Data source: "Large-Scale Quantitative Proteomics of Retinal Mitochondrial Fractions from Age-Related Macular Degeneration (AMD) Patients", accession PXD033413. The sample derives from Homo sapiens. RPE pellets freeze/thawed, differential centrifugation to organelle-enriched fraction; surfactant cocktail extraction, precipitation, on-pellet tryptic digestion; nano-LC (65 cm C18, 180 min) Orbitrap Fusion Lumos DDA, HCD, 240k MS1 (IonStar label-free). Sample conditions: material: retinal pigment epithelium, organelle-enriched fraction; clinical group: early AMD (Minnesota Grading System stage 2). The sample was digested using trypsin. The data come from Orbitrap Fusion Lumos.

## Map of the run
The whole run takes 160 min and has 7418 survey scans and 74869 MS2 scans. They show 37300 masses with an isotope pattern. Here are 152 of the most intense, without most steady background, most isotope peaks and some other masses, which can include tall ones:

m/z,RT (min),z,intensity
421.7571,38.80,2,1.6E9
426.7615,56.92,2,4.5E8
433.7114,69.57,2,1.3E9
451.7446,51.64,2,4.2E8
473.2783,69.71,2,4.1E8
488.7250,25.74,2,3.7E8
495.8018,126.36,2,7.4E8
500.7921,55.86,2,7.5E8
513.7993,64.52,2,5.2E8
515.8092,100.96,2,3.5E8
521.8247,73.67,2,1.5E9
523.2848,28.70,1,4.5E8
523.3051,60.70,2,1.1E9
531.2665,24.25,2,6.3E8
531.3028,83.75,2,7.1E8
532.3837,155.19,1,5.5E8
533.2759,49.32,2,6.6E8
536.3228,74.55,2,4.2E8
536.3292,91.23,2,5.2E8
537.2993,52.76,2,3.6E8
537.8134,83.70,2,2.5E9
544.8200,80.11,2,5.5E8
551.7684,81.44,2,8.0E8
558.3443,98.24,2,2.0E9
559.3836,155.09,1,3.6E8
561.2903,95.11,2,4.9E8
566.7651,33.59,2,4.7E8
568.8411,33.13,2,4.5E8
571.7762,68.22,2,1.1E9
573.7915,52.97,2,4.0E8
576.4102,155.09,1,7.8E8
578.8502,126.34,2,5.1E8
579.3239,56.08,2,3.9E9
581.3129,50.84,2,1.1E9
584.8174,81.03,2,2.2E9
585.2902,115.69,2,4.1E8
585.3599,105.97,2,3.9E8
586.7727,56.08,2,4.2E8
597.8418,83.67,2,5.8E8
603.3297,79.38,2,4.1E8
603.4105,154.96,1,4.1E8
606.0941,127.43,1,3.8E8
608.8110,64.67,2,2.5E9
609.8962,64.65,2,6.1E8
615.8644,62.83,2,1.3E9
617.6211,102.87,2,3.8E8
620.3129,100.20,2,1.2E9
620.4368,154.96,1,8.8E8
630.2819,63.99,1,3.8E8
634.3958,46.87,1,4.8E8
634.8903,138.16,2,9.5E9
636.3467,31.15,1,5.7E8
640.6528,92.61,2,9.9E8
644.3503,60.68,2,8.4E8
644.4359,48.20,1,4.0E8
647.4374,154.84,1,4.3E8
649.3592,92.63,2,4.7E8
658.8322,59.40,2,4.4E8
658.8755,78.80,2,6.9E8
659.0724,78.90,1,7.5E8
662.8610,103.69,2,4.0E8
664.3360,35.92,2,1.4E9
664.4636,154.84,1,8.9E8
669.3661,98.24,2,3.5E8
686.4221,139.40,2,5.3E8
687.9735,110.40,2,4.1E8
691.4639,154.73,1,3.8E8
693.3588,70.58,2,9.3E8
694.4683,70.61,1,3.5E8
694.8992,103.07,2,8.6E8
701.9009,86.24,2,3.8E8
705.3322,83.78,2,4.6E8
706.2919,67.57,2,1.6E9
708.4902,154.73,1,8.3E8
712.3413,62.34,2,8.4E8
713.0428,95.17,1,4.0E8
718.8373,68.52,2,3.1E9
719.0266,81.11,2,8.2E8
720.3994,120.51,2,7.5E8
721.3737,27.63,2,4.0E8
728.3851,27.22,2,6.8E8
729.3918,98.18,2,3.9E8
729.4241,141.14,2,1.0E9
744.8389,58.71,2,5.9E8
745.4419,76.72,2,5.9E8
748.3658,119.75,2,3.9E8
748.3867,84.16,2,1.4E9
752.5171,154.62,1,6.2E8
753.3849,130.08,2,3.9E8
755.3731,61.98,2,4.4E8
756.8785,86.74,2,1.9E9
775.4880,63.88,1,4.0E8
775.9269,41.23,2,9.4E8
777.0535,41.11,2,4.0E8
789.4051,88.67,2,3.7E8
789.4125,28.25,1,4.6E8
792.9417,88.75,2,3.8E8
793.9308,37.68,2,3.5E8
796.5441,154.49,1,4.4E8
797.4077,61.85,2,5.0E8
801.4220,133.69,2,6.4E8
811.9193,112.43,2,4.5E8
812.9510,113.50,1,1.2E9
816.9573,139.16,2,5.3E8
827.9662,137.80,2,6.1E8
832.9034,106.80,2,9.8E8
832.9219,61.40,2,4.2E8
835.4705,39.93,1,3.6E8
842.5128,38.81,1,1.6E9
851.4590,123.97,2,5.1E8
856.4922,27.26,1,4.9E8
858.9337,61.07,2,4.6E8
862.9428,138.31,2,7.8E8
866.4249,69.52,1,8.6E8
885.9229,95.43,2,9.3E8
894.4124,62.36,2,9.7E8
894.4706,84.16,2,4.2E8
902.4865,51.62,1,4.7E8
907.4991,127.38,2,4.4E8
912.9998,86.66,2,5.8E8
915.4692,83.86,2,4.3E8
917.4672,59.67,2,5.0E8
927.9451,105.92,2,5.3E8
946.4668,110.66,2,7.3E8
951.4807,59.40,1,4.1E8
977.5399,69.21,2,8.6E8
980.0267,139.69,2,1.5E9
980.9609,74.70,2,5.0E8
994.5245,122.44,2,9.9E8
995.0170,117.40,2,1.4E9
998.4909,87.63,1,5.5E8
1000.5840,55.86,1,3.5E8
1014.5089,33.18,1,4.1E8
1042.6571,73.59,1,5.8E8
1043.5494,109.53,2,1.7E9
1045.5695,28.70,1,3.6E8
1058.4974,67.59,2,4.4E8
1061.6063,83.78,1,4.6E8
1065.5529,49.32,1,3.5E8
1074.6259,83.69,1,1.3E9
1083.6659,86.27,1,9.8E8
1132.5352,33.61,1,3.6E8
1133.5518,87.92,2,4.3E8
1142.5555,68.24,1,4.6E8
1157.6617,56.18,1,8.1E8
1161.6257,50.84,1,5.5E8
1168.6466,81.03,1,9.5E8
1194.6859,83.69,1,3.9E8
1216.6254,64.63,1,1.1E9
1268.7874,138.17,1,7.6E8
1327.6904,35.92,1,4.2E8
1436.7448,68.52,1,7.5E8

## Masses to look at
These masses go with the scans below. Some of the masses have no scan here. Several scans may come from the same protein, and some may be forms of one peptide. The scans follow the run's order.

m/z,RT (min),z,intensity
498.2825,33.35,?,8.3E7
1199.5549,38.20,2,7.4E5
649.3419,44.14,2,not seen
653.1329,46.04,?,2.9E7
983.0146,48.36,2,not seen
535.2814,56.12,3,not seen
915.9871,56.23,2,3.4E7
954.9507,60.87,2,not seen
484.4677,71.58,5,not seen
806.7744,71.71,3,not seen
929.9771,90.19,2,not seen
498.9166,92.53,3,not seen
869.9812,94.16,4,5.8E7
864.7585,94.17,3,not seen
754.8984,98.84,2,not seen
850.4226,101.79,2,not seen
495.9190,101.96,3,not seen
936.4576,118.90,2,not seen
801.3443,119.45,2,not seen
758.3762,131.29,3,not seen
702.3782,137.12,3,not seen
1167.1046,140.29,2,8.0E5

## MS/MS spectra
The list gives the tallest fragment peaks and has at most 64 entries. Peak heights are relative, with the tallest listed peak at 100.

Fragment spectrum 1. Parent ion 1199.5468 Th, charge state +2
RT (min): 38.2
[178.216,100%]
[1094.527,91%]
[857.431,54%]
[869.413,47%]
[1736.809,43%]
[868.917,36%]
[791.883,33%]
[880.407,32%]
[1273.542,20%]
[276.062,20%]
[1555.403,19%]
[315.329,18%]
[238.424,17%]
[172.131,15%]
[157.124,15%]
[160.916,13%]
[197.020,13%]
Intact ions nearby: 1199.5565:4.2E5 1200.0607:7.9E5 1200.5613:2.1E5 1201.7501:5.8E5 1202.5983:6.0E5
Matched peaks: 857.431: y7; 791.883: y13²⁺; 1736.809: y15; 868.917: y15²⁺; 276.062: b2; 869.413: y15²⁺ isotope
Likeliest peptide: C[Carbamidomethyl]DITTAPGPPDQC[Carbamidomethyl]KPPQVTC[Carbamidomethyl]R (0.60)
Protein: Fibronectin type-III domain-containing protein 3A (FNDC3A, Q9Y2H6), if the peptide is right

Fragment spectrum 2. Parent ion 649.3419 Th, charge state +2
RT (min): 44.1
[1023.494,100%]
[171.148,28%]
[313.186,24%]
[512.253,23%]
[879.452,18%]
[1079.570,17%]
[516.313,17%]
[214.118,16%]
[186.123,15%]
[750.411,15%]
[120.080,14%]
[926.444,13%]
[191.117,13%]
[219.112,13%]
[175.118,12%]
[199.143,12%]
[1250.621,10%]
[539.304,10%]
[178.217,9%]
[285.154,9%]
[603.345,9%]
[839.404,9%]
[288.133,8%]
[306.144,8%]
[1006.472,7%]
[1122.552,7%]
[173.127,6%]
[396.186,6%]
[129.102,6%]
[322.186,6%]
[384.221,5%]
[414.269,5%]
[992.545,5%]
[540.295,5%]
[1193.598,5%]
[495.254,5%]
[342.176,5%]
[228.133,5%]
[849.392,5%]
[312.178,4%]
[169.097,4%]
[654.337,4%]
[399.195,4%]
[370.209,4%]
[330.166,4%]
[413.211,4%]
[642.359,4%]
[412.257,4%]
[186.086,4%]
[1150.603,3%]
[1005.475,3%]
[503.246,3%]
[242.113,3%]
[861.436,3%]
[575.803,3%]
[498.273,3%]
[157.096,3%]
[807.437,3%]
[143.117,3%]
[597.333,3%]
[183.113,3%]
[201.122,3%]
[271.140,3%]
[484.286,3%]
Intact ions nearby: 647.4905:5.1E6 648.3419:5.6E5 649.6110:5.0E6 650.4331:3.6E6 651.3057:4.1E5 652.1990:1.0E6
Matched peaks: 516.313: y5; 603.345: y6; 750.411: y7; 879.452: y8; 992.545: y9; 1079.570: y10; 540.295: y10²⁺; 1150.603: y11; 575.803: y11²⁺; 219.112: b2; 306.144: b3; 129.102: y1-H2O; 861.436: y8-H2O; 288.133: b3-H2O; 1005.475: b10-H2O; 191.117: a2; 173.127: internal SL-CO; 183.113: internal SL-H2O; 201.122: internal SL; 242.113: internal SPG; 330.166: internal SLE; 370.209: internal PGSK; 120.080: immonium F
Likeliest peptide: FASLEFSPGSKK (0.99)
Protein: ER membrane protein complex subunit 1 (EMC1, Q8N766)

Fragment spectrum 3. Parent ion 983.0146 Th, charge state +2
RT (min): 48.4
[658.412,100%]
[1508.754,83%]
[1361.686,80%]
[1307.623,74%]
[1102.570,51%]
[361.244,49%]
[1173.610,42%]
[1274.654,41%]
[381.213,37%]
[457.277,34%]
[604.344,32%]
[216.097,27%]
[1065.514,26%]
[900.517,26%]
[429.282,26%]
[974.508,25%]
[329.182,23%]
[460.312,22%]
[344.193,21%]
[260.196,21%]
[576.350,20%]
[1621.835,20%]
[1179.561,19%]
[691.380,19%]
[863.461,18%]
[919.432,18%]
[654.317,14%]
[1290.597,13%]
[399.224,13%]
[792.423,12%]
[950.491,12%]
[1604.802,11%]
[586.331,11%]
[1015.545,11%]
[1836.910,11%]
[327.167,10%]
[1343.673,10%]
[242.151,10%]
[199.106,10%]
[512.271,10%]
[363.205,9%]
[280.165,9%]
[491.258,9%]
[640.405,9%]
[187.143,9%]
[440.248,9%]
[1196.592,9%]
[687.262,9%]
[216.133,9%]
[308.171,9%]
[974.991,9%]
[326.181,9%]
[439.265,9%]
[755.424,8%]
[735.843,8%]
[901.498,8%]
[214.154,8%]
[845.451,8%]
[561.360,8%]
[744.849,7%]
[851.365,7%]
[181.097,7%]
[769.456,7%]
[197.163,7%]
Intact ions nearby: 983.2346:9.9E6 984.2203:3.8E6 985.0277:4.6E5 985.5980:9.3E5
Matched peaks: 260.196: y2; 361.244: y3; 460.312: y4; 561.360: y5; 658.412: y6; 900.517: y8; 1015.545: y9; 1102.570: y10; 1173.610: y11; 1274.654: y12; 1361.686: y13; 1508.754: y14; 1621.835: y15; 216.133: b2; 344.193: b3; 457.277: b4; 604.344: b5; 691.380: b6; 792.423: b7; 863.461: b8; 950.491: b9; 1065.514: b10; 1179.561: b11; 1307.623: b12; 654.317: b12²⁺; 1604.802: b15; 640.405: y6-H2O; 1343.673: y13-H2O; 199.106: b2-NH3; 326.181: b3-H2O; 327.167: b3-NH3; 439.265: b4-H2O; 440.248: b4-NH3; 586.331: b5-H2O; 845.451: b8-H2O; 1290.597: b12-NH3; 744.849: b14-NH3²⁺; 429.282: a4; 576.350: a5; 974.508: prec-NH3²⁺; 214.154: internal QI-CO; 216.097: internal SQ; 242.151: internal QI; 329.182: internal SQI; 399.224: internal PTVT
Likeliest peptide: KSQIFSTASDNQPTVTIK (0.99)
Protein: Endoplasmic reticulum chaperone BiP (HSPA5, P11021)

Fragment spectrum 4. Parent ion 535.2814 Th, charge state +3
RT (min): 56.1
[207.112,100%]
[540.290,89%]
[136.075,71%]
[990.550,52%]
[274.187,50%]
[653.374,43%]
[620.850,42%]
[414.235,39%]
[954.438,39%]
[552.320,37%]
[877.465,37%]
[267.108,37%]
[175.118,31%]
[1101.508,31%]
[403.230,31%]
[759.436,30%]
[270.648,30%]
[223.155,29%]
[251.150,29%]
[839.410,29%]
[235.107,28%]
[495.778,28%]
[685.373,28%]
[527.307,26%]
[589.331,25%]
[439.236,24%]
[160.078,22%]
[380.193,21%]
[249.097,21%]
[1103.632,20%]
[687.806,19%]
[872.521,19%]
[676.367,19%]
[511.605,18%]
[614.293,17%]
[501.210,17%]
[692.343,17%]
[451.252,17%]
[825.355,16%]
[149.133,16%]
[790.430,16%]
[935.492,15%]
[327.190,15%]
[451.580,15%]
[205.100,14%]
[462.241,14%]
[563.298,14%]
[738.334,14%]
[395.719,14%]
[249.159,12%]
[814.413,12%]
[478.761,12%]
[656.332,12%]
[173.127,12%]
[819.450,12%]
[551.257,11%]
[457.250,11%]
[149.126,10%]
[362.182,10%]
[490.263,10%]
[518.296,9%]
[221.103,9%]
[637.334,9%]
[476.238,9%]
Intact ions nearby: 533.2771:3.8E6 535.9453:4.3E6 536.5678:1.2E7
Matched peaks: 175.118: y1; 274.187: y2; 403.230: y3; 540.290: y4; 270.648: y4²⁺; 653.374: y5; 327.190: y5²⁺; 790.430: y6; 395.719: y6²⁺; 877.465: y7; 439.236: y7²⁺; 990.550: y8; 495.778: y8²⁺; 1103.632: y9; 552.320: y9²⁺; 620.850: y10²⁺; 414.235: y10³⁺; 685.373: y11²⁺; 457.250: y11³⁺; 511.605: y12³⁺; 235.107: b2; 501.210: b4; 614.293: b5; 814.413: b7; 476.238: b8²⁺; 676.367: y11-H2O²⁺; 207.112: a2; 223.155: internal HI-CO; 249.097: internal EH-H2O; 251.150: internal HI; 267.108: internal EH; 362.182: internal EHI-H2O; 380.193: internal EHI; 136.075: immonium Y
Likeliest peptide: AYEHILSHLHEVR (0.99)
Protein: Carbonic anhydrase 14 (CA14, Q9ULX7)

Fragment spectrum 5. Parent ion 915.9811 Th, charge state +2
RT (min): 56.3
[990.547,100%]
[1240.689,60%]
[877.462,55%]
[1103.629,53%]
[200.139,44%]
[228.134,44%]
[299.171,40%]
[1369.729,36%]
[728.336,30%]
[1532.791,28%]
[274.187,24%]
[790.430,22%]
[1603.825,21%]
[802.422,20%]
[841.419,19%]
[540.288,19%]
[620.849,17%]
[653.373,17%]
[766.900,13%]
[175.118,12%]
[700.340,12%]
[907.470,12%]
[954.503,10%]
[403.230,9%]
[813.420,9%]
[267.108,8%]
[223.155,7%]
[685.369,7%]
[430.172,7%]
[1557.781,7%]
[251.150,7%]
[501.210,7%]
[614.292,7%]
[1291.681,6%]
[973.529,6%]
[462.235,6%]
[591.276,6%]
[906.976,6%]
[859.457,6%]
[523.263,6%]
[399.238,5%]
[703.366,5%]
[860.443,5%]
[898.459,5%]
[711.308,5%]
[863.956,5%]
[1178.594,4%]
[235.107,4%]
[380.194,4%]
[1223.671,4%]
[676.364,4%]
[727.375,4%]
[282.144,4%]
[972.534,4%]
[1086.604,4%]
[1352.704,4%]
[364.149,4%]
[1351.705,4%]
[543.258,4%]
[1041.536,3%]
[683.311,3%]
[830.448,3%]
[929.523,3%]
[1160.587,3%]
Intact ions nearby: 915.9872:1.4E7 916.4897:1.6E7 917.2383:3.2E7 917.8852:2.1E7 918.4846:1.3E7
Compared with scan 4, the neutral mass is about 227.13 Da heavier. Recurring here: scan 4's y4, y5, y6, y7, y8, y9, y10²⁺ and y11²⁺. Moved by the same mass: scan 4's b2 to 462.235 (b4 here), b4 to 728.336 (b6 here), b5 to 841.419 (b7 here), b7 to 1041.536 (b9 here).
Matched peaks: 175.118: y1; 274.187: y2; 403.230: y3; 540.288: y4; 653.373: y5; 790.430: y6; 877.462: y7; 990.547: y8; 1103.629: y9; 1240.689: y10; 620.849: y10²⁺; 1369.729: y11; 685.369: y11²⁺; 1532.791: y12; 766.900: y12²⁺; 1603.825: y13; 802.422: y13²⁺; 228.134: b2; 299.171: b3; 462.235: b4; 591.276: b5; 728.336: b6; 841.419: b7; 954.503: b8; 1041.536: b9; 1178.594: b10; 1291.681: b11; 1557.781: b13; 523.263: y4-NH3; 859.457: y7-H2O; 860.443: y7-NH3; 972.534: y8-H2O; 973.529: y8-NH3; 1086.604: y9-NH3; 1223.671: y10-NH3; 1352.704: y11-NH3; 676.364: y11-H2O²⁺; 282.144: b3-NH3; 711.308: b6-NH3; 1160.587: b10-H2O; 200.139: a2; 700.340: a6; 813.420: a7; 906.976: prec-H2O²⁺; 907.470: prec-NH3²⁺; 223.155: internal HI-CO; 235.107: internal AY; 251.150: internal HI; 267.108: internal EH; 364.149: internal AYE; 380.194: internal EHI; 430.172: internal YEH; 501.210: internal AYEH; 543.258: internal YEHI
Likeliest peptide: NIAYEHILSHLHEVR (0.99)
Protein: Carbonic anhydrase 14 (CA14, Q9ULX7)

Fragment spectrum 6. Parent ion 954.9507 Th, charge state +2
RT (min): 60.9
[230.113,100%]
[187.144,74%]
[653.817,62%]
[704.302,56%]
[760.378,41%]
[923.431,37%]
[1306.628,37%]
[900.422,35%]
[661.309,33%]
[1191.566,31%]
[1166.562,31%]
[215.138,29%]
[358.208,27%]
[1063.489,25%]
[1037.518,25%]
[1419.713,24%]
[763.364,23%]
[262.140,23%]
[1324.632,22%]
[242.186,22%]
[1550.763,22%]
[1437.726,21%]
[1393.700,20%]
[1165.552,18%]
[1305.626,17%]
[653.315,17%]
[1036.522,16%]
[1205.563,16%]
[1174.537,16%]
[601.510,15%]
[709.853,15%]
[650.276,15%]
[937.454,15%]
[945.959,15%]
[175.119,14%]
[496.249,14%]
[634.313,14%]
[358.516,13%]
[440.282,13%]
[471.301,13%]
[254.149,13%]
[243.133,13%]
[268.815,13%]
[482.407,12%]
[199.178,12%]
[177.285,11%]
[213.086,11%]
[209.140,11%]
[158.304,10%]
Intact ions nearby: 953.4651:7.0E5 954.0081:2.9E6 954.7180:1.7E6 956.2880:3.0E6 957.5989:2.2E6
Matched peaks: 262.140: y2; 650.276: y5; 763.364: y6; 900.422: y7; 1063.489: y8; 215.138: b2; 1174.537: y9-NH3; 187.144: a2; 945.959: prec-H2O²⁺
Likeliest peptide: TLSTDSIQYHLQMEDK (0.90)
Protein: Fibronectin type-III domain-containing protein 3A (FNDC3A, Q9Y2H6)

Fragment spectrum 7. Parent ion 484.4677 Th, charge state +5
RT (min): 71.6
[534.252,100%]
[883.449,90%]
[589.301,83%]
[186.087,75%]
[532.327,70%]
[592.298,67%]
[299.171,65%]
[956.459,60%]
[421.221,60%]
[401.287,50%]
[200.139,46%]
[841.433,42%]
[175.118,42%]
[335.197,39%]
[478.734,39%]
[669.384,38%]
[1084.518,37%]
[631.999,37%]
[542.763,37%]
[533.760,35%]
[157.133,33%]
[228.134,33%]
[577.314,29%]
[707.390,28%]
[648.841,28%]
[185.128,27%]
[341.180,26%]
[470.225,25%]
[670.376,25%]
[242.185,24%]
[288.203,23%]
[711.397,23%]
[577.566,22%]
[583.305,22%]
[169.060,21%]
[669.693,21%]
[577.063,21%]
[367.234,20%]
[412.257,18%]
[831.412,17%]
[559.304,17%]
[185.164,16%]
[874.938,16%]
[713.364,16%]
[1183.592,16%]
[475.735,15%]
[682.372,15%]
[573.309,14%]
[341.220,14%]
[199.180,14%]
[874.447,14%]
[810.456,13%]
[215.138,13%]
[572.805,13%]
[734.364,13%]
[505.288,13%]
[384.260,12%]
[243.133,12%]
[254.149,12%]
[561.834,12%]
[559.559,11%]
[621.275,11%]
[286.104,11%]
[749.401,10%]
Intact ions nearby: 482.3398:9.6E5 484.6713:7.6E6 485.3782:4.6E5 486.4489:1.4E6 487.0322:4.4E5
Matched peaks: 175.118: y1; 288.203: y2; 401.287: y3; 532.327: y4; 669.384: y5; 335.197: y5²⁺; 841.433: y7; 421.221: y7²⁺; 956.459: y8; 478.734: y8²⁺; 1084.518: y9; 542.763: y9²⁺; 1183.592: y10; 592.298: y10²⁺; 648.841: y11²⁺; 713.364: y12²⁺; 883.449: y15²⁺; 589.301: y15³⁺; 631.999: y16³⁺; 669.693: y17³⁺; 707.390: y18³⁺; 185.128: b2; 299.171: b3; 412.257: b4; 561.834: b10²⁺; 384.260: y3-NH3; 470.225: y8-NH3²⁺; 533.760: y9-H2O²⁺; 534.252: y9-NH3²⁺; 874.447: y15-H2O²⁺; 874.938: y15-NH3²⁺; 367.234: b7-NH3²⁺; 157.133: a2; 186.087: internal AN; 200.139: internal NL-CO; 215.138: internal EI-CO; 228.134: internal NL; 242.185: internal LK; 243.133: internal EI; 341.180: internal KPD; 341.220: internal NLL; 583.305: internal PDKEI; 682.372: internal PDKEIV
Likeliest peptide: IANLLKPDKEIVQDGDHMIIR (0.99)
Protein: Retinol-binding protein 1 (RBP1, P09455)

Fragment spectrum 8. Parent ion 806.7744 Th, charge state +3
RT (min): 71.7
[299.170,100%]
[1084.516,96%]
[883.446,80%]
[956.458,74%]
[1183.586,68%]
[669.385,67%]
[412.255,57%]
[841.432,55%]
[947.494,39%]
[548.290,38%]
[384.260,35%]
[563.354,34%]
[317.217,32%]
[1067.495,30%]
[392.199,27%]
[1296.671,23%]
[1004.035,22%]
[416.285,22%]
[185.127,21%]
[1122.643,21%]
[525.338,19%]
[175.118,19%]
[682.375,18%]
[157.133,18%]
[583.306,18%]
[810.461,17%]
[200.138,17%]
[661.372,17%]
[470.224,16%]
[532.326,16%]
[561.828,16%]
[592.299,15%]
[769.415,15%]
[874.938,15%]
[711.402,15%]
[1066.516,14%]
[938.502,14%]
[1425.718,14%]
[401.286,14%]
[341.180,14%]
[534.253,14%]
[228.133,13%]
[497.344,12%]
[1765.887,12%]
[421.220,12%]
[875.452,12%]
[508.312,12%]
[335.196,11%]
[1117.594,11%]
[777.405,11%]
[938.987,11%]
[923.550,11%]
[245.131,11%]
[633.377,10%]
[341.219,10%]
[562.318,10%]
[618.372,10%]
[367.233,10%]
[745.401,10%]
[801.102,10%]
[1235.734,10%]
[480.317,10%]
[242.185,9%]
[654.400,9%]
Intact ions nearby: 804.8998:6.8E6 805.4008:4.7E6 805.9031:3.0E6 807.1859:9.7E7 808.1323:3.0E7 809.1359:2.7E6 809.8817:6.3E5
The same neutral mass as scan 7, in a different charge state and at about the same time. The peaks in common include that scan's y5²⁺, y7, y7²⁺, y8, y9, y10, y10²⁺ and y15²⁺.
Matched peaks: 175.118: y1; 401.286: y3; 532.326: y4; 669.385: y5; 335.196: y5²⁺; 841.432: y7; 421.220: y7²⁺; 956.458: y8; 1084.516: y9; 1183.586: y10; 592.299: y10²⁺; 1296.671: y11; 1425.718: y12; 777.405: y13²⁺; 1765.887: y15; 883.446: y15²⁺; 947.494: y16²⁺; 1004.035: y17²⁺; 1117.594: y19²⁺; 745.401: y19³⁺; 185.127: b2; 299.170: b3; 412.255: b4; 525.338: b5; 1122.643: b10; 561.828: b10²⁺; 1235.734: b11; 618.372: b11²⁺; 384.260: y3-NH3; 470.224: y8-NH3²⁺; 1066.516: y9-H2O; 1067.495: y9-NH3; 534.253: y9-NH3²⁺; 874.938: y15-NH3²⁺; 938.987: y16-NH3²⁺; 508.312: b5-NH3; 367.233: b7-NH3²⁺; 157.133: a2; 497.344: a5; 801.102: prec-NH3³⁺; 200.138: internal NL-CO; 228.133: internal NL; 242.185: internal LK; 245.131: internal MI; 341.180: internal KPD; 341.219: internal NLL; 583.306: internal PDKEI; 682.375: internal PDKEIV
Likeliest peptide: IANLLKPDKEIVQDGDHMIIR (0.99)
Protein: Retinol-binding protein 1 (RBP1, P09455)

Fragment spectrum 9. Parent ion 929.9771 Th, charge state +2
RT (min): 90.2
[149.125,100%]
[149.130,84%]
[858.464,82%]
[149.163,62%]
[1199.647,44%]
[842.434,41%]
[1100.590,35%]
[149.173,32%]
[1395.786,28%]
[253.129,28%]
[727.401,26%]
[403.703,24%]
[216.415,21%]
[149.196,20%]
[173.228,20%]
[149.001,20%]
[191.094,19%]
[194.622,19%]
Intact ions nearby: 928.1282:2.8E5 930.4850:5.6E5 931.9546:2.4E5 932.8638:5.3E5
Matched peaks: 858.464: y9; 1100.590: y11; 1199.647: y12; 1395.786: y14
Likeliest peptide: YDANPVVIEPSSVLNGGK (0.60)
Protein: Ubiquitin carboxyl-terminal hydrolase 32 (USP32, Q8NFA0), if the peptide is right

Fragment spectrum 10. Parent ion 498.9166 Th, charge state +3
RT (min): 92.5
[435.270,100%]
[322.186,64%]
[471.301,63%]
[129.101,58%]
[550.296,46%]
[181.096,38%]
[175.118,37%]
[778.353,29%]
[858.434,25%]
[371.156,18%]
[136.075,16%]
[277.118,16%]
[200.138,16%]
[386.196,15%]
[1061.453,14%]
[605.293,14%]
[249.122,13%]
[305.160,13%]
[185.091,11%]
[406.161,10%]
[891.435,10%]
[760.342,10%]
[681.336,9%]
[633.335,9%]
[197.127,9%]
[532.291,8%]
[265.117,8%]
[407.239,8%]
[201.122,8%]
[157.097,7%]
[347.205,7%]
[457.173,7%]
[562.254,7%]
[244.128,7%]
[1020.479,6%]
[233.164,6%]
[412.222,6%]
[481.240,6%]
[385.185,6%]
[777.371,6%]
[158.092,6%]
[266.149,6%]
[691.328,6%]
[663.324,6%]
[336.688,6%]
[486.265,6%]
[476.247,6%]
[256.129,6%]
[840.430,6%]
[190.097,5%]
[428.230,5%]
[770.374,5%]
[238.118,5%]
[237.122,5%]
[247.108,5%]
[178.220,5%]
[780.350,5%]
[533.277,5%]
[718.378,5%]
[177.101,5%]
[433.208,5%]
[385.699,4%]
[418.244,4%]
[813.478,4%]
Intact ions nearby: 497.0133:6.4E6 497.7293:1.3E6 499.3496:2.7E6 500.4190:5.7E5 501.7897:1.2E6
Matched peaks: nothing assigned
Likeliest peptide: no confident match

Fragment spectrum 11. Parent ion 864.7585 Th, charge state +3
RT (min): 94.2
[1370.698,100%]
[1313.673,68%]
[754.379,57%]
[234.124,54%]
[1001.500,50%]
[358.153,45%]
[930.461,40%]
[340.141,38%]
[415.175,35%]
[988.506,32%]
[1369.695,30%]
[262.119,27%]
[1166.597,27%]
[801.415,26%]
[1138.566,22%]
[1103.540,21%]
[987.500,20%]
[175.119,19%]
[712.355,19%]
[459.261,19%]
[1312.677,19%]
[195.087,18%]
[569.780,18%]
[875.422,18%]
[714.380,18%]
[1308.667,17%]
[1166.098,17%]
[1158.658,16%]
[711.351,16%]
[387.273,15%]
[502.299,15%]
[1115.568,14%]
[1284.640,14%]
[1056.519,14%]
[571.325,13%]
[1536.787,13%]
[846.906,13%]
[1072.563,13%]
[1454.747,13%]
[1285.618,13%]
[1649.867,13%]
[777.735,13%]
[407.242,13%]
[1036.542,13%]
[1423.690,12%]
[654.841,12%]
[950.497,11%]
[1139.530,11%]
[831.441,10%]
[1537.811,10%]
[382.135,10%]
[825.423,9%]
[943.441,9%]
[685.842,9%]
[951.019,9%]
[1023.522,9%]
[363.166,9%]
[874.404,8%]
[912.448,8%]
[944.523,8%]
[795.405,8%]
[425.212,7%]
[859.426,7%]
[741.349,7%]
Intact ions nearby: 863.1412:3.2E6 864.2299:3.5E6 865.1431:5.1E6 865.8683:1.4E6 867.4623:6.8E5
Matched peaks: 175.119: y1; 387.273: y3; 502.299: y4; 714.380: y6; 801.415: y7; 930.461: y8; 1001.500: y9; 1138.566: y10; 569.780: y10²⁺; 1308.667: y12; 654.841: y12²⁺; 1423.690: y13; 712.355: y13²⁺; 1536.787: y14; 1649.867: y15; 825.423: y15²⁺; 950.497: y17²⁺; 1036.542: y19²⁺; 1115.568: y21²⁺; 1166.098: y22²⁺; 777.735: y22³⁺; 262.119: b2; 363.166: b3; 943.441: b9; 1056.519: b10; 1284.640: b12; 1454.747: b14; 988.506: b19²⁺; 912.448: y8-H2O; 234.124: a2; 1166.597: y22²⁺ isotope
Likeliest peptide: NFTSAGDHIIIDGLHAESPDDLVR (0.99)
Protein: Mitochondrial intermediate peptidase (MIPEP, Q99797)
Further peaks fit a co-eluting peptide: GYHGPLDLYPEFYR, charge 2, m/z 863.91; its peaks: 358.153: b3; 415.175: b4; 711.351: y5; 987.500: y7; 1312.677: y10; 1369.695: y11

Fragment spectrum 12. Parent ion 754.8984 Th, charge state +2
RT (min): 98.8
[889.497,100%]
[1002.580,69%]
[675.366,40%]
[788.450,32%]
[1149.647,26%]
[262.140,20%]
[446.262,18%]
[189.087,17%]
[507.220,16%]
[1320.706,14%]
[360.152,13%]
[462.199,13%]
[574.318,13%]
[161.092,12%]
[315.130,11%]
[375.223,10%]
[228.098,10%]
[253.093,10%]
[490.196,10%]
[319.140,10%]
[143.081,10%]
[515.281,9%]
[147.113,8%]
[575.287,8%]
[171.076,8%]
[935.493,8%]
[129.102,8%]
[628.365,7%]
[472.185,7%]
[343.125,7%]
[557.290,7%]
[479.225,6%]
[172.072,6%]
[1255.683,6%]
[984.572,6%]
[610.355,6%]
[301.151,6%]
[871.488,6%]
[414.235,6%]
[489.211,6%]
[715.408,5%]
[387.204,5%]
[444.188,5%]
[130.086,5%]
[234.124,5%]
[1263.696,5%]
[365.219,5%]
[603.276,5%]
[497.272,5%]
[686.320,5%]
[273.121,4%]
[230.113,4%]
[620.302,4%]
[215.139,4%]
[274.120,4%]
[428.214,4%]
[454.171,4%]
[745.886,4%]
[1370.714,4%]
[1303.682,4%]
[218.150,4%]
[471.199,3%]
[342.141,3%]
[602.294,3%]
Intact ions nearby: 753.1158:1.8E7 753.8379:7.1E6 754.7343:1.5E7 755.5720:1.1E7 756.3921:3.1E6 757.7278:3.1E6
Matched peaks: 147.113: y1; 262.140: y2; 375.223: y3; 446.262: y4; 574.318: y5; 675.366: y6; 788.450: y7; 889.497: y8; 1002.580: y9; 1149.647: y10; 1263.696: y11; 1320.706: y12; 189.087: b2; 360.152: b4; 507.220: b5; 620.302: b6; 129.102: y1-H2O; 130.086: y1-NH3; 557.290: y5-NH3; 871.488: y8-H2O; 984.572: y9-H2O; 1303.682: y12-NH3; 171.076: b2-H2O; 228.098: b3-H2O; 342.141: b4-H2O; 343.125: b4-NH3; 489.211: b5-H2O; 490.196: b5-NH3; 602.294: b6-H2O; 603.276: b6-NH3; 161.092: a2; 479.225: a5; 172.072: internal GN; 215.139: internal LT; 230.113: internal TQ; 273.121: internal TGN; 301.151: internal TQA; 319.140: internal GNF; 414.235: internal LTQA; 428.214: internal QAID
Likeliest peptide: STGNFLTLTQAIDK (0.99)
Protein: Leucine--tRNA ligase, cytoplasmic (LARS1, Q9P2J5)

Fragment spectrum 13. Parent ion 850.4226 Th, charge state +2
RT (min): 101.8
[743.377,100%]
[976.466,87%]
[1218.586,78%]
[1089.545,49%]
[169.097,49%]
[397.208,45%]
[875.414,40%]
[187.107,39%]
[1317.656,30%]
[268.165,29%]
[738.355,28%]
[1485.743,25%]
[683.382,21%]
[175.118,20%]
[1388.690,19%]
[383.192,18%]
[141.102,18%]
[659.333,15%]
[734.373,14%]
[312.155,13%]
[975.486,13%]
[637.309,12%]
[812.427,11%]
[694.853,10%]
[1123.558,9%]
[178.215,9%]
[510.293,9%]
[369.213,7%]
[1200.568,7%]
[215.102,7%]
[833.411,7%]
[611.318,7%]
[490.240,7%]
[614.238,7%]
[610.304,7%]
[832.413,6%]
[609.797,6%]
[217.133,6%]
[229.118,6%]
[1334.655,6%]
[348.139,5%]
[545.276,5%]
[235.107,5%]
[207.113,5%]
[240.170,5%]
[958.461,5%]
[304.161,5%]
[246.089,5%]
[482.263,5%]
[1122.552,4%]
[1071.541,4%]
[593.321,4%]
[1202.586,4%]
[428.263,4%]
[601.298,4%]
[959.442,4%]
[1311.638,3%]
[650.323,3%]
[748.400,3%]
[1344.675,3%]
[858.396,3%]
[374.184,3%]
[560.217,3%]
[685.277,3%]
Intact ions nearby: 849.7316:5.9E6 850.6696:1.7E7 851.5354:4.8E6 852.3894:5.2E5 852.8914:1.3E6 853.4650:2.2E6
Matched peaks: 175.118: y1; 304.161: y2; 490.240: y3; 637.309: y4; 738.355: y5; 875.414: y6; 976.466: y7; 1089.545: y8; 545.276: y8²⁺; 1218.586: y9; 609.797: y9²⁺; 1317.656: y10; 659.333: y10²⁺; 1388.690: y11; 694.853: y11²⁺; 1485.743: y12; 743.377: y12²⁺; 215.102: b2; 312.155: b3; 383.192: b4; 482.263: b5; 858.396: y6-NH3; 959.442: y7-NH3; 1071.541: y8-H2O; 1200.568: y9-H2O; 650.323: y10-H2O²⁺; 734.373: y12-H2O²⁺; 187.107: a2; 141.102: internal PA-CO; 169.097: internal PA; 229.118: internal VE; 268.165: internal VPA; 397.208: internal PAVE; 510.293: internal PAVEI; 610.304: y9²⁺ isotope
Likeliest peptide: DVPAVEITHTFWER (0.99)
Protein: Amine oxidase [flavin-containing] A (MAOA, P21397)

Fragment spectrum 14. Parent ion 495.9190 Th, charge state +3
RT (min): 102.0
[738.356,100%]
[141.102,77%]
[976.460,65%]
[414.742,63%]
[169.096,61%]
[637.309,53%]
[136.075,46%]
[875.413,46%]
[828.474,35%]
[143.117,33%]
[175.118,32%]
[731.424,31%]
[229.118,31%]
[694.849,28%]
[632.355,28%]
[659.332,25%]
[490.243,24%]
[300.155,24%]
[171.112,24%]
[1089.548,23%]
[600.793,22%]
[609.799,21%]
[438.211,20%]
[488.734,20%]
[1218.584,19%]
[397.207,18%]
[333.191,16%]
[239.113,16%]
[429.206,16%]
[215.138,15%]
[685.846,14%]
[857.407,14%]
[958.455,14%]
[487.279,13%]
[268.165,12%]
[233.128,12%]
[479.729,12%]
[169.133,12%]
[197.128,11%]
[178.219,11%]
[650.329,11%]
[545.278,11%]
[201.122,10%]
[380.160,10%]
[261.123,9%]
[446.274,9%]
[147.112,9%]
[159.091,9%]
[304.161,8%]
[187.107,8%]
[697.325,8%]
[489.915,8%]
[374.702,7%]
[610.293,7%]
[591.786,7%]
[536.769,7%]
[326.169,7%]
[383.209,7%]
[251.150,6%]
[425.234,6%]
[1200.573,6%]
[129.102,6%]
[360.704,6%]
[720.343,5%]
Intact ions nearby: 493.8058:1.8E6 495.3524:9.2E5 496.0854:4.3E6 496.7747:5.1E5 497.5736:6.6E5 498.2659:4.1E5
Relative to scan 13, the neutral mass is about 214.10 Da lighter. Recurring here: scan 13's y6, y7, y8, y8²⁺, y9, y9²⁺, y10²⁺ and y11²⁺. Shifted by that mass: scan 13's b4 to 169.096 (b2 here), b5 to 268.165 (b3 here).
Matched peaks: 175.118: y1; 304.161: y2; 490.243: y3; 637.309: y4; 738.356: y5; 875.413: y6; 438.211: y6²⁺; 976.460: y7; 488.734: y7²⁺; 1089.548: y8; 545.278: y8²⁺; 1218.584: y9; 609.799: y9²⁺; 659.332: y10²⁺; 694.849: y11²⁺; 169.096: b2; 268.165: b3; 397.207: b4; 374.702: b7²⁺; 720.343: y5-H2O; 857.407: y6-H2O; 429.206: y6-H2O²⁺; 958.455: y7-H2O; 479.729: y7-H2O²⁺; 536.769: y8-NH3²⁺; 1200.573: y9-H2O; 600.793: y9-H2O²⁺; 650.329: y10-H2O²⁺; 685.846: y11-H2O²⁺; 141.102: a2; 489.915: prec-H2O³⁺; 143.117: internal AV-CO; 171.112: internal AV; 197.128: internal IT-H2O; 201.122: internal VE-CO; 215.138: internal IT; 229.118: internal VE; 239.113: internal TH; 300.155: internal AVE; 159.091: immonium W
Likeliest peptide: PAVEITHTFWER (0.99)
Protein: Amine oxidase [flavin-containing] A (MAOA, P21397)

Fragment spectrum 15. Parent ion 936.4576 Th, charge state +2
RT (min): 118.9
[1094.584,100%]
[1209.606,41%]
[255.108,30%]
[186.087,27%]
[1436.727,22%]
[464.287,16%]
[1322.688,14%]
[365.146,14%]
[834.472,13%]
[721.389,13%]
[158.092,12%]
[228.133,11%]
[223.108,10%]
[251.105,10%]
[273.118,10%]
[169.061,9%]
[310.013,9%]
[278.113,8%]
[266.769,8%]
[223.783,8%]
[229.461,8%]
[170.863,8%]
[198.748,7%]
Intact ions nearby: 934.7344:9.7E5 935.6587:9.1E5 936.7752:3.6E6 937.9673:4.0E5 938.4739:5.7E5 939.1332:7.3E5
Matched peaks: 464.287: y4; 721.389: y6; 834.472: y7; 1094.584: y9; 1209.606: y10; 1322.688: y11; 1436.727: y12; 186.087: b2; 273.118: b3; 169.061: b2-NH3; 255.108: b3-H2O; 158.092: a2; 228.133: internal NL; 278.113: internal YN; 365.146: internal SYN
Likeliest peptide: NASYNLDPYIQEFGIK (0.99)
Protein: Protein argonaute-1 (AGO1, Q9UL18)

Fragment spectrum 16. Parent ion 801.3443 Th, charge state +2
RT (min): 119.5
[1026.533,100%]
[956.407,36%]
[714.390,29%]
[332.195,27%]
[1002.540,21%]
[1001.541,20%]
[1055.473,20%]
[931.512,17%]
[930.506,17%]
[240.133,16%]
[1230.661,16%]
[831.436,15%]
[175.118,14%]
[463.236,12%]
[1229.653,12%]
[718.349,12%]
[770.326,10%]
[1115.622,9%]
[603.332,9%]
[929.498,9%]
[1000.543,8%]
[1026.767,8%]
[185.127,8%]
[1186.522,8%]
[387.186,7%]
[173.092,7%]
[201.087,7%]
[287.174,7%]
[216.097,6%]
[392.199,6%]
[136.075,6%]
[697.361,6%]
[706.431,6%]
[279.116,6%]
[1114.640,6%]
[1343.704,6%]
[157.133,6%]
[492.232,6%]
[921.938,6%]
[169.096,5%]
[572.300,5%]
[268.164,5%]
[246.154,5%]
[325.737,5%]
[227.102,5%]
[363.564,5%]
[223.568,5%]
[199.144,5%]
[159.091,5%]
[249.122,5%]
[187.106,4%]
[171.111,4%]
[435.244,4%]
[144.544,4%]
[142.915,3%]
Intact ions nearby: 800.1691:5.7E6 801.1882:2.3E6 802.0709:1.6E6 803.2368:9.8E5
Matched peaks: 175.118: y1; 492.232: y3; 770.326: y5; 956.407: y6; 1055.473: y7; 1186.522: y8; 201.087: b2; 173.092: a2; 136.075: immonium Y; 159.091: immonium W
Likeliest peptide: AETNMVWYDWMR (0.99)
Protein: Xaa-Pro aminopeptidase 3 (XPNPEP3, Q9NQH7)

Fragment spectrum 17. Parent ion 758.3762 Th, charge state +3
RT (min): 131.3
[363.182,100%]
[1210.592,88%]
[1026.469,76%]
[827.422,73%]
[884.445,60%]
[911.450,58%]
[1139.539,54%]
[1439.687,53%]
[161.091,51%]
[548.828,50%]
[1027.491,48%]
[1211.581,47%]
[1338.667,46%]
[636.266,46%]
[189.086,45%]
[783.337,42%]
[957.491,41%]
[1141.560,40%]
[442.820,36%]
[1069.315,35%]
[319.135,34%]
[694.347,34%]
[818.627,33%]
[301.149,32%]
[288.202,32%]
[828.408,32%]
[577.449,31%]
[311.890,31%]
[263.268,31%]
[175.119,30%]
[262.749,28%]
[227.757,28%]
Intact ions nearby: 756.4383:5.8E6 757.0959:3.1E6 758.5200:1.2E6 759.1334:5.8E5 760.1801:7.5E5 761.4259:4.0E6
Compared with scan 12, the neutral mass is about 764.32 Da heavier. Shared peaks include that scan's b2. Moved by the same mass: scan 12's y1 to 911.450 (y8 here), y2 to 1026.469 (y9 here), y3 to 1139.539 (y10 here), y4 to 1210.592 (y11 here), y5 to 1338.667 (y12 here).
Matched peaks: 175.119: y1; 363.182: y3; 636.266: y6; 783.337: y7; 911.450: y8; 1026.469: y9; 1139.539: y10; 1210.592: y11; 1338.667: y12; 1439.687: y13; 827.422: y15²⁺; 957.491: y17²⁺; 189.086: b2; 161.091: a2; 301.149: internal TQA
Likeliest peptide: STGNFLTLTQAIDKFSADGMR (0.99)
Protein: Leucine--tRNA ligase, cytoplasmic (LARS1, Q9P2J5)

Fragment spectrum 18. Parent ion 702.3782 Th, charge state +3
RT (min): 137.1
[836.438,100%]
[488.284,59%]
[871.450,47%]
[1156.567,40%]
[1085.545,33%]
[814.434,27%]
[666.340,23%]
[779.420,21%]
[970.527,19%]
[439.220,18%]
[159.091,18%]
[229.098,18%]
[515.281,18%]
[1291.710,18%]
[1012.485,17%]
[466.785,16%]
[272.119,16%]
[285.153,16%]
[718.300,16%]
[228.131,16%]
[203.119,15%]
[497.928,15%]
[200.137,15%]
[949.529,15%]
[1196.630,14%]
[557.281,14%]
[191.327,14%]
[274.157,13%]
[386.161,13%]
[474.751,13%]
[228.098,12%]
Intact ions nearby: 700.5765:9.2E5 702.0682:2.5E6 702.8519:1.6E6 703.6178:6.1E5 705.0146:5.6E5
Matched peaks: 439.220: y3; 666.340: y5; 779.420: y6; 836.438: y7; 949.529: y8; 1291.710: y12; 515.281: b5; 814.434: b7; 871.450: b8; 970.527: b9; 1085.545: b10; 1156.567: b11; 200.137: internal LN-CO; 228.131: internal LN; 272.119: internal GVD; 285.153: internal GLN; 159.091: immonium W
Likeliest peptide: KGTDLWLGVDALGLNIYEK (0.99)
Protein: Ezrin (EZR, P15311)

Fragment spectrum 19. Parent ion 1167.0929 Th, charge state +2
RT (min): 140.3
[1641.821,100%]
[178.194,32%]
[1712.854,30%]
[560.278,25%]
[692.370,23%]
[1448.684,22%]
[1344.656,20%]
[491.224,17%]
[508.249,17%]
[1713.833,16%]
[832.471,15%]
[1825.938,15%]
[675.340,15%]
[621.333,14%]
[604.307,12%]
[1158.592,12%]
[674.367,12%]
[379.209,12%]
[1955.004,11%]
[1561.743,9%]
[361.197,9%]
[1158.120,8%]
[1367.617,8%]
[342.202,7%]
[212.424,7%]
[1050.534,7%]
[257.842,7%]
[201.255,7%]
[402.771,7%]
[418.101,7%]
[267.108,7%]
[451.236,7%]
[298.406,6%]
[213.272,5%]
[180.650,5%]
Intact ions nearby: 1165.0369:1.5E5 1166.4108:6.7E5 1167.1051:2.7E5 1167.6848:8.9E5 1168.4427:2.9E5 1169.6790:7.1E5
Matched peaks: 560.278: y5; 1344.656: y11; 1641.821: y14; 1712.854: y15; 1825.938: y16; 1955.004: y17; 379.209: b3; 508.249: b4; 621.333: b5; 692.370: b6; 361.197: b3-H2O; 491.224: b4-NH3; 604.307: b5-NH3; 674.367: b6-H2O; 675.340: b6-NH3; 1158.592: prec-NH3²⁺; 267.108: internal HE
Likeliest peptide: QLHELAPSIFFYLVDAEQGR (0.90)
Protein: ER membrane protein complex subunit 1 (EMC1, Q8N766)

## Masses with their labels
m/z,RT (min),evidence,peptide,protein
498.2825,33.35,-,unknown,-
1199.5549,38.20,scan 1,C[Carbamidomethyl]DITTAPGPPDQC[Carbamidomethyl]KPPQVTC[Carbamidomethyl]R (uncertain),"FNDC3A, if the peptide is right"
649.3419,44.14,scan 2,FASLEFSPGSKK,EMC1
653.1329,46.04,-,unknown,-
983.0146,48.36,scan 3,KSQIFSTASDNQPTVTIK,HSPA5
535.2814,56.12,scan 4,AYEHILSHLHEVR,CA14
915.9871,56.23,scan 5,NIAYEHILSHLHEVR,CA14
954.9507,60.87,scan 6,TLSTDSIQYHLQMEDK,FNDC3A
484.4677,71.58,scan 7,IANLLKPDKEIVQDGDHMIIR,RBP1
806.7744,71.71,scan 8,IANLLKPDKEIVQDGDHMIIR,RBP1
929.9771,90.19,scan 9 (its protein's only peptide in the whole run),YDANPVVIEPSSVLNGGK (uncertain),"USP32, if the peptide is right (rests on one peptide)"
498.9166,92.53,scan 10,unknown,-
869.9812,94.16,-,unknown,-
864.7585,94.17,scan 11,NFTSAGDHIIIDGLHAESPDDLVR,MIPEP
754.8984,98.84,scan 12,STGNFLTLTQAIDK,LARS1
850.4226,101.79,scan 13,DVPAVEITHTFWER,MAOA
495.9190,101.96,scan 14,PAVEITHTFWER,MAOA
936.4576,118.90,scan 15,NASYNLDPYIQEFGIK,AGO1
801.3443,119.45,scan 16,AETNMVWYDWMR,XPNPEP3
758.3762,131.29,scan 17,STGNFLTLTQAIDKFSADGMR,LARS1
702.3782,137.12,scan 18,KGTDLWLGVDALGLNIYEK,EZR
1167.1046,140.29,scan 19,QLHELAPSIFFYLVDAEQGR,EMC1

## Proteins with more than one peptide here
- Scans 2 and 19: 2 peptides of ER membrane protein complex subunit 1 (EMC1, Q8N766). These scans cover residues 42-53 and 661-680 of its 993 residues.
- Scans 4 and 5: 2 peptides of Carbonic anhydrase 14 (CA14, Q9ULX7). These scans cover residues 171-185 of its 337 residues.
- Scans 12 and 17: 2 peptides of Leucine--tRNA ligase, cytoplasmic (LARS1, Q9P2J5). These scans cover residues 720-740 of its 1176 residues.
- Scans 13 and 14: 2 peptides of Amine oxidase [flavin-containing] A (MAOA, P21397). These scans cover residues 480-493 of its 527 residues.